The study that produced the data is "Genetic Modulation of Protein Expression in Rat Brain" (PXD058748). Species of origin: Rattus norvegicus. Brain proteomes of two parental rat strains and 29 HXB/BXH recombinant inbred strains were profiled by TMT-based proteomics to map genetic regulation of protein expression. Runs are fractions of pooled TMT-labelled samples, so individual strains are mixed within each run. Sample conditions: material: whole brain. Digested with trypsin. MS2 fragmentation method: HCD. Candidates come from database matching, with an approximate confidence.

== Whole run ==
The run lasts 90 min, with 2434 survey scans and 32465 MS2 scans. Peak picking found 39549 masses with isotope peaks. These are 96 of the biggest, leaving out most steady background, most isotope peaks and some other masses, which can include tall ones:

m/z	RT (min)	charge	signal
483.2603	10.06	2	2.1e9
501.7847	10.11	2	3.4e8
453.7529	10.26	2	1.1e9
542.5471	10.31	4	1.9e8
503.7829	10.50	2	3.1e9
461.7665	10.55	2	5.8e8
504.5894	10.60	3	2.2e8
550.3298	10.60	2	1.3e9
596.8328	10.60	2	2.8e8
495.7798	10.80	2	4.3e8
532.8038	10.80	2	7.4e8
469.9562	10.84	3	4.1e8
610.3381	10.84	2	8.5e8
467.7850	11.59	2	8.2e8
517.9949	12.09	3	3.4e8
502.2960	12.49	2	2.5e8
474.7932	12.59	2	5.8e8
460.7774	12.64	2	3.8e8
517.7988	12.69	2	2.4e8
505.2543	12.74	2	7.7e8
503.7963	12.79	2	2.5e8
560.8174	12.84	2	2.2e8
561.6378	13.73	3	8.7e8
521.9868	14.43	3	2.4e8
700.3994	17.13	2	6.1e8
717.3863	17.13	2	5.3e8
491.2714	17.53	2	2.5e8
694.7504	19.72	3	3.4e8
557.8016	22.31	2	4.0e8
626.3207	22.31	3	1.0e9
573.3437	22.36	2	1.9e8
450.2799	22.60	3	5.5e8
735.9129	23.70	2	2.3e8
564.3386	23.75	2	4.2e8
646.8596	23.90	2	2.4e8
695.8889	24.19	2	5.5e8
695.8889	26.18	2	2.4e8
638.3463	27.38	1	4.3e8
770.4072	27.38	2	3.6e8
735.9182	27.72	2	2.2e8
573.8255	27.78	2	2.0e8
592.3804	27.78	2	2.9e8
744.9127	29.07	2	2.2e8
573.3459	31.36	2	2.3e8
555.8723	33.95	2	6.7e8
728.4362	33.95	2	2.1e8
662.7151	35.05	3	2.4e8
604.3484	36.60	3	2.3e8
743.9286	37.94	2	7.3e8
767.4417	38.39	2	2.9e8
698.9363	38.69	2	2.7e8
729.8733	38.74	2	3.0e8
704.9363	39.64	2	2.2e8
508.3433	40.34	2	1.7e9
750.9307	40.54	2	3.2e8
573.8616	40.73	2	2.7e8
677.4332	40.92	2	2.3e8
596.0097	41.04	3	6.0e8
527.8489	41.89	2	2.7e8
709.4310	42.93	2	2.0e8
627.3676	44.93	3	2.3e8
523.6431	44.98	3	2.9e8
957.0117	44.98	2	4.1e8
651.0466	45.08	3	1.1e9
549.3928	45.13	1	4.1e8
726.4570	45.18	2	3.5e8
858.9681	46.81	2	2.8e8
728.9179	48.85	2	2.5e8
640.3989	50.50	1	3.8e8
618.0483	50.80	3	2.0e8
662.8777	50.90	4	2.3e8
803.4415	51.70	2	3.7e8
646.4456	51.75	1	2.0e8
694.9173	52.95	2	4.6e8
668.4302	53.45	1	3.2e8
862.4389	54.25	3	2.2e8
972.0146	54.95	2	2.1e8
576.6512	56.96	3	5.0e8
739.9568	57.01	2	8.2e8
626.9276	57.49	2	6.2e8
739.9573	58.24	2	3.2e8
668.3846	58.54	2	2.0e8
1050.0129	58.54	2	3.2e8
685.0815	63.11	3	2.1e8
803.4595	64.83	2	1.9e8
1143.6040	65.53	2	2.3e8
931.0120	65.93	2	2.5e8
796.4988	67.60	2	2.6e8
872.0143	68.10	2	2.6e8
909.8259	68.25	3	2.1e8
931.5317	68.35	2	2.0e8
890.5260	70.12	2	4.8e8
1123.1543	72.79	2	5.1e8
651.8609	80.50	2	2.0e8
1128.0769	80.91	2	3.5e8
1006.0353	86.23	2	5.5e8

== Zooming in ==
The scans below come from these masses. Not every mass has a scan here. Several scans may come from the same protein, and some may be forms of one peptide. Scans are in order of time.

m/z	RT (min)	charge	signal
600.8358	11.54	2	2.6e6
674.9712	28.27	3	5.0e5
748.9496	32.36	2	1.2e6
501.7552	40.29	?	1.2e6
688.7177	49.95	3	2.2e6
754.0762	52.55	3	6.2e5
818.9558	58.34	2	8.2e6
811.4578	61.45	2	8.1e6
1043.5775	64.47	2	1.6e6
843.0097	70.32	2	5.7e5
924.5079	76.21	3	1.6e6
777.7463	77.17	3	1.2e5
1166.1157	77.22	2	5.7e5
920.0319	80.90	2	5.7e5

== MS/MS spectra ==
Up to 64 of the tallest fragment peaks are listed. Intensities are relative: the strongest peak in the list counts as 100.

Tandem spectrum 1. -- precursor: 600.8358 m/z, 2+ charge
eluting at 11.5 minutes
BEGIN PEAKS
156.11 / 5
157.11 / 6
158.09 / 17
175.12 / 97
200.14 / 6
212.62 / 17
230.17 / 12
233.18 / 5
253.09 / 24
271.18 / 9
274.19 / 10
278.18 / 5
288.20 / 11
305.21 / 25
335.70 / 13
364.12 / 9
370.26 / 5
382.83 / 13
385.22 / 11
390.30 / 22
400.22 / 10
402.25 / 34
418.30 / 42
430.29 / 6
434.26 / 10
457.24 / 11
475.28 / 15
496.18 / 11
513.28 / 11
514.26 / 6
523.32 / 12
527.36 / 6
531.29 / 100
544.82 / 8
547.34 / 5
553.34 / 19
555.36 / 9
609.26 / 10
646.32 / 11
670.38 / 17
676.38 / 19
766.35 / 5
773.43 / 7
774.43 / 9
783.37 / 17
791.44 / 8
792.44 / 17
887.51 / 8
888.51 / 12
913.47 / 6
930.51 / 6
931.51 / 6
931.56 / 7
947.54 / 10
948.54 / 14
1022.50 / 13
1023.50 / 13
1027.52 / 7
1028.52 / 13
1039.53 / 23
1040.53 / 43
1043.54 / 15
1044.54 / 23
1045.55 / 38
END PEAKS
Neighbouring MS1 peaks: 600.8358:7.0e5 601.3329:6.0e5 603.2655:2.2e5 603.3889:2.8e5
Interpretation: (tmtpro)-IHDENLR (confidence 99%)
From: Luc7-like protein (Luc7l3, D3ZFB2)
What each peak is: y1-H2O at 157.11 | y1-NH3 at 158.09 | y1 at 175.12 | HD internal at 253.09 | y2-NH3 at 271.18 | y2 at 288.20 | tag ion at 305.21 | y3-NH3 at 385.22 | a1 at 390.30 | b4++ at 400.22 | y3 at 402.25 | b1 at 418.30 | b5++ at 457.24 | HDEN internal at 496.18 | y4-H2O at 513.28 | y4-NH3 at 514.26 | a2 at 527.36 | y4 at 531.29 | b2 at 555.36 | y5 at 646.32 | b3 at 670.38 | y6-NH3 at 766.35 | y6 at 783.37 | b5 at 913.47

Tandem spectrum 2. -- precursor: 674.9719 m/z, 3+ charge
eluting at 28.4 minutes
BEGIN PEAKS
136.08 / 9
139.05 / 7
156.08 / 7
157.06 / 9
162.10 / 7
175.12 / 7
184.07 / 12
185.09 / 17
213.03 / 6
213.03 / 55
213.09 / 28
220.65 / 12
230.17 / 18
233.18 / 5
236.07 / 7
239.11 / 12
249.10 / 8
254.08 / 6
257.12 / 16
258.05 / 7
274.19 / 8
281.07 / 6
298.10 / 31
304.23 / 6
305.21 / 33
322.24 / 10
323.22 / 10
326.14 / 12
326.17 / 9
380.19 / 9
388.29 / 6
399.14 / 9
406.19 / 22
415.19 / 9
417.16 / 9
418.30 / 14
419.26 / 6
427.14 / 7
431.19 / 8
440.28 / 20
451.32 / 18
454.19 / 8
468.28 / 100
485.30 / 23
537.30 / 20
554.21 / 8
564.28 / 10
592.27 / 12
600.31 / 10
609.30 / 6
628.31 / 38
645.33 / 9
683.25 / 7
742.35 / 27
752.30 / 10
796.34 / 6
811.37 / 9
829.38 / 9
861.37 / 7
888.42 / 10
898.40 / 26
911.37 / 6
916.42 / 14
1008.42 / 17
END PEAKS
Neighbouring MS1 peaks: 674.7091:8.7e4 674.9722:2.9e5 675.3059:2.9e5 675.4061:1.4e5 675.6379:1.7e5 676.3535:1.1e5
Interpretation: (tmtpro)-YC(cam)NSSVPDLEHC(cam)HT (confidence 99%)
From: Leucine-rich repeat transmembrane protein FLRT2 (Flrt2, D3ZTV3)
What each peak is: imm Y at 136.08 | y2-H2O at 239.11 | y2 at 257.12 | tag ion at 305.21 | PDL internal at 326.17 | LEH internal at 380.19 | y3-H2O at 399.14 | y3 at 417.16 | EHC(cam) internal at 427.14 | a1 at 440.28 | b1 at 468.28 | y4 at 554.21 | PDLEH internal at 592.27 | a2 at 600.31 | b2 at 628.31 | y5 at 683.25 | b3 at 742.35 | PDLEHC(cam) internal at 752.30 | y6 at 796.34 | b4-H2O at 811.37 | b4 at 829.38 | a5 at 888.42 | b5-H2O at 898.40 | y7 at 911.37 | b5 at 916.42 | y8 at 1008.42

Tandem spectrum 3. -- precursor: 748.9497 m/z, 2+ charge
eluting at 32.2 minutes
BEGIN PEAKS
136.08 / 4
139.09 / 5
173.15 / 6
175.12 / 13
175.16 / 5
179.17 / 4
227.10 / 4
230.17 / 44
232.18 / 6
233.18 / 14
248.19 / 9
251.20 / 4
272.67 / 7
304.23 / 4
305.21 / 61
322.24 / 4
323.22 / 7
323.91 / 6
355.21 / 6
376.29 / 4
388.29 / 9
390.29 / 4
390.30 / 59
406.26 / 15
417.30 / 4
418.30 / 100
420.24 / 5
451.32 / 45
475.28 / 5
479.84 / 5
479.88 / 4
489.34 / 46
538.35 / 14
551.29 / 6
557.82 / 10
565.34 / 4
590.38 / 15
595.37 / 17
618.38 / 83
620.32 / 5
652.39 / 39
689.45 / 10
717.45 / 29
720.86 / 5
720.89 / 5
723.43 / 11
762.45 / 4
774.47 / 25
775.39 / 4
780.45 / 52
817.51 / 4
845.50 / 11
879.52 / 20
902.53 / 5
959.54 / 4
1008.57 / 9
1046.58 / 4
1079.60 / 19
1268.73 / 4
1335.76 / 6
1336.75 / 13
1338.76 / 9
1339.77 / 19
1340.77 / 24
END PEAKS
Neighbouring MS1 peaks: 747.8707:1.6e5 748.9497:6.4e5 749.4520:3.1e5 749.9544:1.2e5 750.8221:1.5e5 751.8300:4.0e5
Interpretation: (tmtpro)-IAEVGAGGSK(tmtpro) (confidence 99%)
From: Transcriptional regulator protein Pur-beta (Purb, Q68A21)
What each peak is: tag ion at 305.21 | a1 at 390.30 | b1 at 418.30 | y1 at 451.32 | b2 at 489.34 | y2 at 538.35 | a3 at 590.38 | y3 at 595.37 | b3 at 618.38 | y4 at 652.39 | a4 at 689.45 | b4 at 717.45 | y5 at 723.43 | y6-H2O at 762.45 | b5 at 774.47 | y6 at 780.45 | a6 at 817.51 | b6 at 845.50 | y7 at 879.52 | b7 at 902.53 | b8 at 959.54 | y8 at 1008.57 | b9 at 1046.58 | y9 at 1079.60

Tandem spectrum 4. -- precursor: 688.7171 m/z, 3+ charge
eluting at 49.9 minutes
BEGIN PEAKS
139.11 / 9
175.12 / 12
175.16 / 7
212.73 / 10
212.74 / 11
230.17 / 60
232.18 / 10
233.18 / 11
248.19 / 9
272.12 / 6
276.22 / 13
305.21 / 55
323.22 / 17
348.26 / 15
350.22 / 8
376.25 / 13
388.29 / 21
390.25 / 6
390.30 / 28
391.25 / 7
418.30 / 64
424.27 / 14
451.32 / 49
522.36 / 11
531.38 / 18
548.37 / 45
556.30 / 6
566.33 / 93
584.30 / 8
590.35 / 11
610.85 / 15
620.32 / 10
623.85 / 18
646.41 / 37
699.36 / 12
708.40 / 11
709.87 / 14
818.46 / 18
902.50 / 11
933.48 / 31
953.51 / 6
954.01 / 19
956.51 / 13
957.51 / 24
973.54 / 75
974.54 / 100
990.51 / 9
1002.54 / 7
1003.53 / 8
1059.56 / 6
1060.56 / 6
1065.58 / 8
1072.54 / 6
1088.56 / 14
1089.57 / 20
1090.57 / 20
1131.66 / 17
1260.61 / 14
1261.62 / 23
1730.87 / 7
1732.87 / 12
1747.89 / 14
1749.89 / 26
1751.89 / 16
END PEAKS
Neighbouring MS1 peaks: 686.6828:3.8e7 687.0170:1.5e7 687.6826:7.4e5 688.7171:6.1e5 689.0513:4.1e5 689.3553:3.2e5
Interpretation: (tmtpro)-LLDGDDGPLRC(cam)PK(tmtpro) (confidence 99%)
From: Copine-6 (Cpne6, A6KH05)
What each peak is: tag ion at 305.21 | a1 at 390.30 | b1 at 418.30 | GPLR internal at 424.27 | y1 at 451.32 | b2 at 531.38 | y2 at 548.37 | y7++ at 566.33 | y8++ at 623.85 | b3 at 646.41 | y3 at 708.40 | y10++ at 709.87 | b5 at 818.46 | b6 at 933.48 | b7 at 990.51 | y7 at 1131.66

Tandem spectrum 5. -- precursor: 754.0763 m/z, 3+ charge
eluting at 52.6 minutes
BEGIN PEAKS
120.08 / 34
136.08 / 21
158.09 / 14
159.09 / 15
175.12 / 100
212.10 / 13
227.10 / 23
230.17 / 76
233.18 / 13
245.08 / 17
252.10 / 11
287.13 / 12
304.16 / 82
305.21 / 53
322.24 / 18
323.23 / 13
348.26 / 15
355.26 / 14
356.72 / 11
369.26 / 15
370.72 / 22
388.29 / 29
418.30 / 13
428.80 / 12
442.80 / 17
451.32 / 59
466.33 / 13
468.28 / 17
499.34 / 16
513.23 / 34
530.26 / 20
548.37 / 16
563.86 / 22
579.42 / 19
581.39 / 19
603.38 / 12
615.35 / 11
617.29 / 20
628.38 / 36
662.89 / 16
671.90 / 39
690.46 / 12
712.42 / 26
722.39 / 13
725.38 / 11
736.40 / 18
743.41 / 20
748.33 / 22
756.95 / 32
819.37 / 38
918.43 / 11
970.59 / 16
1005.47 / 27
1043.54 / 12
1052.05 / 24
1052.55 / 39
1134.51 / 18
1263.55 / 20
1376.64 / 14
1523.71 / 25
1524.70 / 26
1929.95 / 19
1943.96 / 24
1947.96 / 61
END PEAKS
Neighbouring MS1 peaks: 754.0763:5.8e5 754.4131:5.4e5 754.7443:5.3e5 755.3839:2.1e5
Interpretation: (tmtpro)-K(tmtpro)FLEESVAMSPEER (confidence 99%)
From: Ubiquitin carboxyl-terminal hydrolase isozyme L3 (Uchl3, Q91Y78)
What each peak is: imm F at 120.08 | y1-NH3 at 158.09 | y1 at 175.12 | PE internal at 227.10 | y2-NH3 at 287.13 | y2 at 304.16 | tag ion at 305.21 | b1++ at 369.26 | b2++ at 442.80 | b3++ at 499.34 | y4-NH3 at 513.23 | y4 at 530.26 | b4++ at 563.86 | y5 at 617.29 | b5++ at 628.38 | b6-H2O++ at 662.89 | b6++ at 671.90 | b7-H2O++ at 712.42 | y6 at 748.33 | b8++ at 756.95 | y7 at 819.37 | y8 at 918.43 | y9 at 1005.47 | y10 at 1134.51 | y11 at 1263.55 | y12 at 1376.64 | y13 at 1523.71 | y13 isotope at 1524.70

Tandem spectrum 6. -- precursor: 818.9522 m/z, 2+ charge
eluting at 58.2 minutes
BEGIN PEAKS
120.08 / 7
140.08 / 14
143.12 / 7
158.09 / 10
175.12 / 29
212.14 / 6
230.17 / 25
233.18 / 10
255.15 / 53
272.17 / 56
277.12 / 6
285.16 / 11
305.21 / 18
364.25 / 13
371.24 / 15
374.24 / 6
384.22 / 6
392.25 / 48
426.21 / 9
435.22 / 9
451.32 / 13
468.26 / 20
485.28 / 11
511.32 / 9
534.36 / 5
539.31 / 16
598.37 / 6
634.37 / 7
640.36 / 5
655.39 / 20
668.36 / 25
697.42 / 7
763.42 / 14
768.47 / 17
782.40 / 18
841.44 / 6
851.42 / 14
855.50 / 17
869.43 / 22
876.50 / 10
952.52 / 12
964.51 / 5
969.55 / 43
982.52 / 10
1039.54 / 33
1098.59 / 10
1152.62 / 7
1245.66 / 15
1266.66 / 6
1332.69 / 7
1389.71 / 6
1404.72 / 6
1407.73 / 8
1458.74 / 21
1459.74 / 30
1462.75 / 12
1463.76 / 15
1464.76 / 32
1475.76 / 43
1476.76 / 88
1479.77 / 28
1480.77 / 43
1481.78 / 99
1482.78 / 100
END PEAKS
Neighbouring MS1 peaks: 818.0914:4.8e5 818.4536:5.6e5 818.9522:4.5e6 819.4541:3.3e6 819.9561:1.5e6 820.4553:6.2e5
Interpretation: (tmtpro)-SFENSLGINVPR (confidence 99%)
From: UTP--glucose-1-phosphate uridylyltransferase (Ugp2, A0A9K3Y8H8)
What each peak is: imm F at 120.08 | y1-NH3 at 158.09 | y1 at 175.12 | y2-NH3 at 255.15 | y2 at 272.17 | FE internal at 277.12 | GIN internal at 285.16 | tag ion at 305.21 | a1 at 364.25 | y3 at 371.24 | GINV internal at 384.22 | b1 at 392.25 | y4-NH3 at 468.26 | y4 at 485.28 | a2 at 511.32 | b2 at 539.31 | y5 at 598.37 | a3 at 640.36 | y6 at 655.39 | b3 at 668.36 | y7 at 768.47 | b4 at 782.40 | a5 at 841.44 | b5-H2O at 851.42 | y8 at 855.50 | b5 at 869.43 | y9-NH3 at 952.52 | b6-H2O at 964.51 | y9 at 969.55 | b6 at 982.52 | b7 at 1039.54 | y10 at 1098.59 | b8 at 1152.62 | y11 at 1245.66 | b9 at 1266.66

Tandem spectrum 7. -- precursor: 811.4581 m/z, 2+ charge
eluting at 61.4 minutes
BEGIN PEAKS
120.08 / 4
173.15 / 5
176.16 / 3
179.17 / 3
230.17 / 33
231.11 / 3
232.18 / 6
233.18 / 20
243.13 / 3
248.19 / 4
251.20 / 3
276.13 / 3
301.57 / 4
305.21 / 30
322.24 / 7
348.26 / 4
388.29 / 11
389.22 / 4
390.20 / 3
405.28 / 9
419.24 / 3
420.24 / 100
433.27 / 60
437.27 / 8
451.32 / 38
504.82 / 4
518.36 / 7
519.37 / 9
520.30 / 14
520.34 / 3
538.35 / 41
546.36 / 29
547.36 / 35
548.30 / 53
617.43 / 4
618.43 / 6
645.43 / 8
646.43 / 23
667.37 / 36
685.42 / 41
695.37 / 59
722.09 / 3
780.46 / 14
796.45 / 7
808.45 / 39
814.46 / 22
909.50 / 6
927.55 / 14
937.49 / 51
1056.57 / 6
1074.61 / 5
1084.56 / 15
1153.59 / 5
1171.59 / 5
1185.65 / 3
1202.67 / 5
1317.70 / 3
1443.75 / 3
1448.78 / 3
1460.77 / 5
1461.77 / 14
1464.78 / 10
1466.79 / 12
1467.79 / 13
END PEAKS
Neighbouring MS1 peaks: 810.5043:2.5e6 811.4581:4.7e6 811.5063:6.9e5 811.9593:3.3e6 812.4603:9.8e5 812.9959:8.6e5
Interpretation: (tmtpro)-DQFLEFSK(tmtpro) (confidence 99%)
From: Carbonic anhydrase 4 (Ca4, P48284)
What each peak is: imm F at 120.08 | LE internal at 243.13 | QF internal at 276.13 | tag ion at 305.21 | QFL internal at 389.22 | FLE internal at 390.20 | b1 at 420.24 | y1 at 451.32 | a2 at 520.30 | y2-H2O at 520.34 | y2 at 538.35 | b2 at 548.30 | a3 at 667.37 | y3 at 685.42 | b3 at 695.37 | a4 at 780.46 | y4-H2O at 796.45 | b4 at 808.45 | y4 at 814.46 | a5 at 909.50 | y5 at 927.55 | b5 at 937.49 | a6 at 1056.57 | y6 at 1074.61 | b6 at 1084.56 | b7-H2O at 1153.59 | b7 at 1171.59 | y7-NH3 at 1185.65 | y7 at 1202.67

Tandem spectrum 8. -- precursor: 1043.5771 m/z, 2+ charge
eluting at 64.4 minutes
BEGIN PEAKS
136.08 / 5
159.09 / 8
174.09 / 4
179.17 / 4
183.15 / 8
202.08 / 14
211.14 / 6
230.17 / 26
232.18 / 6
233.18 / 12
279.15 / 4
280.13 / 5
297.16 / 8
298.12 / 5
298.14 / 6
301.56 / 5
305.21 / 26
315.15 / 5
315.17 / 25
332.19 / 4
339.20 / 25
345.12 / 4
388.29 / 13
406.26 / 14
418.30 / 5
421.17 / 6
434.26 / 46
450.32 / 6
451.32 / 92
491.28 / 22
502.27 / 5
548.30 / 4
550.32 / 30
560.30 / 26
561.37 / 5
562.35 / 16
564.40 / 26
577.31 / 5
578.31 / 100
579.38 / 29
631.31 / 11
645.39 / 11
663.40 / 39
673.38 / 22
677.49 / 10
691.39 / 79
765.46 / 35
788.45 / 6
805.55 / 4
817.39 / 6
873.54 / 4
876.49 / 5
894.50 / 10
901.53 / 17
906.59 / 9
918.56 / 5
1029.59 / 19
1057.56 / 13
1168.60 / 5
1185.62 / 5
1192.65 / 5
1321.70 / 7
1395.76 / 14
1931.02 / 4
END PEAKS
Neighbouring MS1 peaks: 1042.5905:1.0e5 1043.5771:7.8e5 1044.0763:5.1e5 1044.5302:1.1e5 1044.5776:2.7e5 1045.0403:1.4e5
Interpretation: (tmtpro)-EGSLPLQYEWQK(tmtpro) (confidence 99%)
From: Coxsackievirus and adenovirus receptor homolog (Cxadr, Q9R066)
What each peak is: imm Y at 136.08 | imm W at 159.09 | LP-CO internal at 183.15 | LP internal at 211.14 | tag ion at 305.21 | WQ internal at 315.15 | PLQ internal at 339.20 | a1 at 406.26 | QYE internal at 421.17 | b1 at 434.26 | y1 at 451.32 | b2 at 491.28 | PLQY internal at 502.27 | a3 at 550.32 | b3-H2O at 560.30 | y2-H2O at 561.37 | y2-NH3 at 562.35 | b3 at 578.31 | y2 at 579.38 | PLQYE internal at 631.31 | a4 at 663.40 | b4-H2O at 673.38 | b4 at 691.39 | y3 at 765.46 | b5 at 788.45 | PLQYEW internal at 817.39 | a6 at 873.54 | y4-H2O at 876.49 | y4 at 894.50 | b6 at 901.53 | b7 at 1029.59 | y5 at 1057.56 | y6-NH3 at 1168.60 | y6 at 1185.62 | b8 at 1192.65 | b9 at 1321.70 | y8 at 1395.76

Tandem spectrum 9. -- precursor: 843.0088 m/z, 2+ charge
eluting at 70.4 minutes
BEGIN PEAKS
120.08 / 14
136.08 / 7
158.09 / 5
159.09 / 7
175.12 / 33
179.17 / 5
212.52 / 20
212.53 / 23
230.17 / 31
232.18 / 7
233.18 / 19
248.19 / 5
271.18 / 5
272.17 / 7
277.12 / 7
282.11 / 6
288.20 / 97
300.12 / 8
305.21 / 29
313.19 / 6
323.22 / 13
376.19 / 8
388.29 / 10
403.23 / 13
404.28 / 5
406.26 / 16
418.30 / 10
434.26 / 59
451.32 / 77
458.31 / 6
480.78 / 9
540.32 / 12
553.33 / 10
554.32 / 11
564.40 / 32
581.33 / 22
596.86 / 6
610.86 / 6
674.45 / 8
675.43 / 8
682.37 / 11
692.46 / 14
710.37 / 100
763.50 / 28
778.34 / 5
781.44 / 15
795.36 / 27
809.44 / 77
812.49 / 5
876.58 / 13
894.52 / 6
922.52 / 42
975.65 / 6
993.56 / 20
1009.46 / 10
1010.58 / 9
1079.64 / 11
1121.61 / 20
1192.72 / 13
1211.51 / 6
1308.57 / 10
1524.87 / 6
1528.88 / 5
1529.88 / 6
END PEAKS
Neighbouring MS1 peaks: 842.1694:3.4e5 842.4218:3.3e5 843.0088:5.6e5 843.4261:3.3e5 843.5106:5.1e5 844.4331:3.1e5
Interpretation: (tmtpro)-EFEVIAQIK(tmtpro) (confidence 99%)
From: Ral guanine nucleotide dissociation stimulator (Ralgds, Q03386)
What each peak is: imm F at 120.08 | FE internal at 277.12 | tag ion at 305.21 | IAQ internal at 313.19 | FEV internal at 376.19 | a1 at 406.26 | b1 at 434.26 | y1 at 451.32 | a2 at 553.33 | y2 at 564.40 | b2 at 581.33 | y3-H2O at 674.45 | y3-NH3 at 675.43 | a3 at 682.37 | y3 at 692.46 | b3 at 710.37 | y4 at 763.50 | a4 at 781.44 | b4 at 809.44 | y5 at 876.58 | a5 at 894.52 | b5 at 922.52 | y6 at 975.65 | b6 at 993.56 | b7 at 1121.61

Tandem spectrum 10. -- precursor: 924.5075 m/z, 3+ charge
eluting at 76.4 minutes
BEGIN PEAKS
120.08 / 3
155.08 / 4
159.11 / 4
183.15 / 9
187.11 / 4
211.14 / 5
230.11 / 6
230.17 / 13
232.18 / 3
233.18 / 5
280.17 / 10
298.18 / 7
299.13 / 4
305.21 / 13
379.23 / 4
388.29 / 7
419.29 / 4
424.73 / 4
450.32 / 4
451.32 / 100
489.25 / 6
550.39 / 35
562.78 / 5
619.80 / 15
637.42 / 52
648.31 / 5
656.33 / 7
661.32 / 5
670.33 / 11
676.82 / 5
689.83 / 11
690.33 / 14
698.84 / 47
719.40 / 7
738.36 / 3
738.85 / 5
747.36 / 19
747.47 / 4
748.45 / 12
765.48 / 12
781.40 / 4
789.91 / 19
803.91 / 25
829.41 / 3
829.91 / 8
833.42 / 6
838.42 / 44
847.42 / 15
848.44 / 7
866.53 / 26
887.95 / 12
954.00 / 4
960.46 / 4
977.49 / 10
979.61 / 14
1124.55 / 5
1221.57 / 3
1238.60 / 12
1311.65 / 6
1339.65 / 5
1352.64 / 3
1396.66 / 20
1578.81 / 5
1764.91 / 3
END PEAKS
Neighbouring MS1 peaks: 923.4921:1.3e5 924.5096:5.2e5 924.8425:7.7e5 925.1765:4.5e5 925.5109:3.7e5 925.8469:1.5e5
Interpretation: (tmtpro)-REEEEFNTGPLSVLTQSVK(tmtpro) (confidence 99%)
From: snRNP core protein D2 (Snrpd2, A0ABK0LAP5)
What each peak is: imm F at 120.08 | GP internal at 155.08 | SV-CO internal at 159.11 | PL-CO internal at 183.15 | SV internal at 187.11 | PL internal at 211.14 | TQ internal at 230.11 | PLS-H2O internal at 280.17 | PLS internal at 298.18 | tag ion at 305.21 | b4++ at 424.73 | y1 at 451.32 | b5++ at 489.25 | y2 at 550.39 | b6++ at 562.78 | b7++ at 619.80 | y3 at 637.42 | b8-H2O++ at 661.32 | b8++ at 670.33 | b9-H2O++ at 689.83 | b9-H2O++ isotope at 690.33 | b9++ at 698.84 | b3 at 719.40 | b10-H2O++ at 738.36 | b10-NH3++ at 738.85 | b10++ at 747.36 | y4-H2O at 747.47 | y4-NH3 at 748.45 | y4 at 765.48 | b11++ at 803.91 | b12-H2O++ at 838.42 | b12++ at 847.42 | b4 at 848.44 | y5 at 866.53 | b13-H2O++ at 887.95 | b5-NH3 at 960.46 | b5 at 977.49 | y6 at 979.61 | b6 at 1124.55 | b7-NH3 at 1221.57 | b7 at 1238.60 | a8 at 1311.65 | b8 at 1339.65 | b9 at 1396.66

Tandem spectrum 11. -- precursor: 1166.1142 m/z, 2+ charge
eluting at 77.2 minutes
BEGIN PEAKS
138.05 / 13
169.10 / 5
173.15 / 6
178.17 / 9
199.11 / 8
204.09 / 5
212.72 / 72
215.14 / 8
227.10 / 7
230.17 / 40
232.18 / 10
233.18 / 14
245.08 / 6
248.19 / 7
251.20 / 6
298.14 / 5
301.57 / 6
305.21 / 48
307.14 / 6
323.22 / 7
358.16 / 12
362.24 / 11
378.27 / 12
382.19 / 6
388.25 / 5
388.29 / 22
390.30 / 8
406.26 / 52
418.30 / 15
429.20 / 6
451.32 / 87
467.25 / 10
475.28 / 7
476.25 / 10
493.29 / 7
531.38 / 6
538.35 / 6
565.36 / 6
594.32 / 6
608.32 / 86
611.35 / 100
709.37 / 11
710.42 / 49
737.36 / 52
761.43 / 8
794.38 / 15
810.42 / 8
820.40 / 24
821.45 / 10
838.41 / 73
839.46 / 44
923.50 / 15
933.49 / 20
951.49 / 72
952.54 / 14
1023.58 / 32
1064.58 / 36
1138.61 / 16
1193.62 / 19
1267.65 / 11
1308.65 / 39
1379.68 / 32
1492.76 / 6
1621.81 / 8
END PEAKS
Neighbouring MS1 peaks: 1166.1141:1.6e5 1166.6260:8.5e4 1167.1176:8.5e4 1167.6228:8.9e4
Interpretation: (tmtpro)-TSDETLLEDAIEVC(cam)K(tmtpro) (confidence 99%)
From: Ubiquitin carboxyl-terminal hydrolase isozyme L3 (Uchl3, Q91Y78)
What each peak is: TL internal at 215.14 | DE internal at 245.08 | tag ion at 305.21 | LED internal at 358.16 | a1 at 378.27 | b1 at 406.26 | LEDA internal at 429.20 | y1 at 451.32 | b2-H2O at 475.28 | b2 at 493.29 | y2-NH3 at 594.32 | b3 at 608.32 | y2 at 611.35 | a4 at 709.37 | y3 at 710.42 | b4 at 737.36 | a5 at 810.42 | b5-H2O at 820.40 | y4-H2O at 821.45 | b5 at 838.41 | y4 at 839.46 | a6 at 923.50 | b6-H2O at 933.49 | b6 at 951.49 | y5 at 952.54 | y6 at 1023.58 | b7 at 1064.58 | y7 at 1138.61 | b8 at 1193.62 | y8 at 1267.65 | b9 at 1308.65 | b10 at 1379.68 | b11 at 1492.76 | b12 at 1621.81

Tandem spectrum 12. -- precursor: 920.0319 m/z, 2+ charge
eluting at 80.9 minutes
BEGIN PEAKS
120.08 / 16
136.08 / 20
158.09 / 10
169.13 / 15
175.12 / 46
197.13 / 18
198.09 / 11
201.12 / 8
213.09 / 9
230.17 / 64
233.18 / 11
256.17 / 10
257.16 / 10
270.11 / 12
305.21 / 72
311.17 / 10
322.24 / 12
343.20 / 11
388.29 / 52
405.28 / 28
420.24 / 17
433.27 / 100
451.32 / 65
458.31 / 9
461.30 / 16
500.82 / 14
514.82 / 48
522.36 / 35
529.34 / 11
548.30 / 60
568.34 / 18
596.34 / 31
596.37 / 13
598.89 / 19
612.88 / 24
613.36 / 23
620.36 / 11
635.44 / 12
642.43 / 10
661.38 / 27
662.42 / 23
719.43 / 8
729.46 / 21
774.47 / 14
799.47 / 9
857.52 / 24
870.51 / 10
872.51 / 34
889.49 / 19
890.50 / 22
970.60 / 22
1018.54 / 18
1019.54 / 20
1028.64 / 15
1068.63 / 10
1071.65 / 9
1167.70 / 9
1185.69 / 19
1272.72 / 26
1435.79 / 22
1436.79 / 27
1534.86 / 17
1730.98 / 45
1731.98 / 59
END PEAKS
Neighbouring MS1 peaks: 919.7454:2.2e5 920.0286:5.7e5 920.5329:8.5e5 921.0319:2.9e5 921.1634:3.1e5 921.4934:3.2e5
Interpretation: (tmtpro)-QDLIDEWIAK(tmtpro) (confidence 99%)
From: Histone acetyltransferase KAT7 (Kat7, Q810T5)
What each peak is: tag ion at 305.21 | a1 at 405.28 | b1 at 433.27 | y1 at 451.32 | y2 at 522.36 | b2 at 548.30 | y3 at 635.44 | b3 at 661.38 | b4 at 774.47 | b5 at 889.49 | b5 isotope at 890.50 | b6 at 1018.54 | b6 isotope at 1019.54

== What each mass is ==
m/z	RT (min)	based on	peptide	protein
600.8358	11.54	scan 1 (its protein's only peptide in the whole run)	(tmtpro)-IHDENLR	Luc7l3 (rests on one peptide)
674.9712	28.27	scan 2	(tmtpro)-YC(cam)NSSVPDLEHC(cam)HT	Flrt2
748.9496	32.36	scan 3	(tmtpro)-IAEVGAGGSK(tmtpro)	Purb
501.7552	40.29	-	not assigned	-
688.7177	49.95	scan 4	(tmtpro)-LLDGDDGPLRC(cam)PK(tmtpro)	Cpne6
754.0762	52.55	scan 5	(tmtpro)-K(tmtpro)FLEESVAMSPEER	Uchl3
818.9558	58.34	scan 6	(tmtpro)-SFENSLGINVPR	Ugp2
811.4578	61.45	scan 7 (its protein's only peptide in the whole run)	(tmtpro)-DQFLEFSK(tmtpro)	Ca4 (rests on one peptide)
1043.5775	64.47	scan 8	(tmtpro)-EGSLPLQYEWQK(tmtpro)	Cxadr
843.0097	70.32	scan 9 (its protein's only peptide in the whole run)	(tmtpro)-EFEVIAQIK(tmtpro)	Ralgds (rests on one peptide)
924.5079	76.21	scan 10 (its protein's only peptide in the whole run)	(tmtpro)-REEEEFNTGPLSVLTQSVK(tmtpro)	Snrpd2 (rests on one peptide)
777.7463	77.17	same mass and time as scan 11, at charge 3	(tmtpro)-TSDETLLEDAIEVC(cam)K(tmtpro)	Uchl3
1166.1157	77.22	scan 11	(tmtpro)-TSDETLLEDAIEVC(cam)K(tmtpro)	Uchl3
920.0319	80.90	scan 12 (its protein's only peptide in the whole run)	(tmtpro)-QDLIDEWIAK(tmtpro)	Kat7 (rests on one peptide)

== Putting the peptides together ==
- Scans 5 and 11: 2 peptides of Ubiquitin carboxyl-terminal hydrolase isozyme L3 (Uchl3, Q91Y78). These scans cover residues 121-134 and 196-210 of its 230 residues.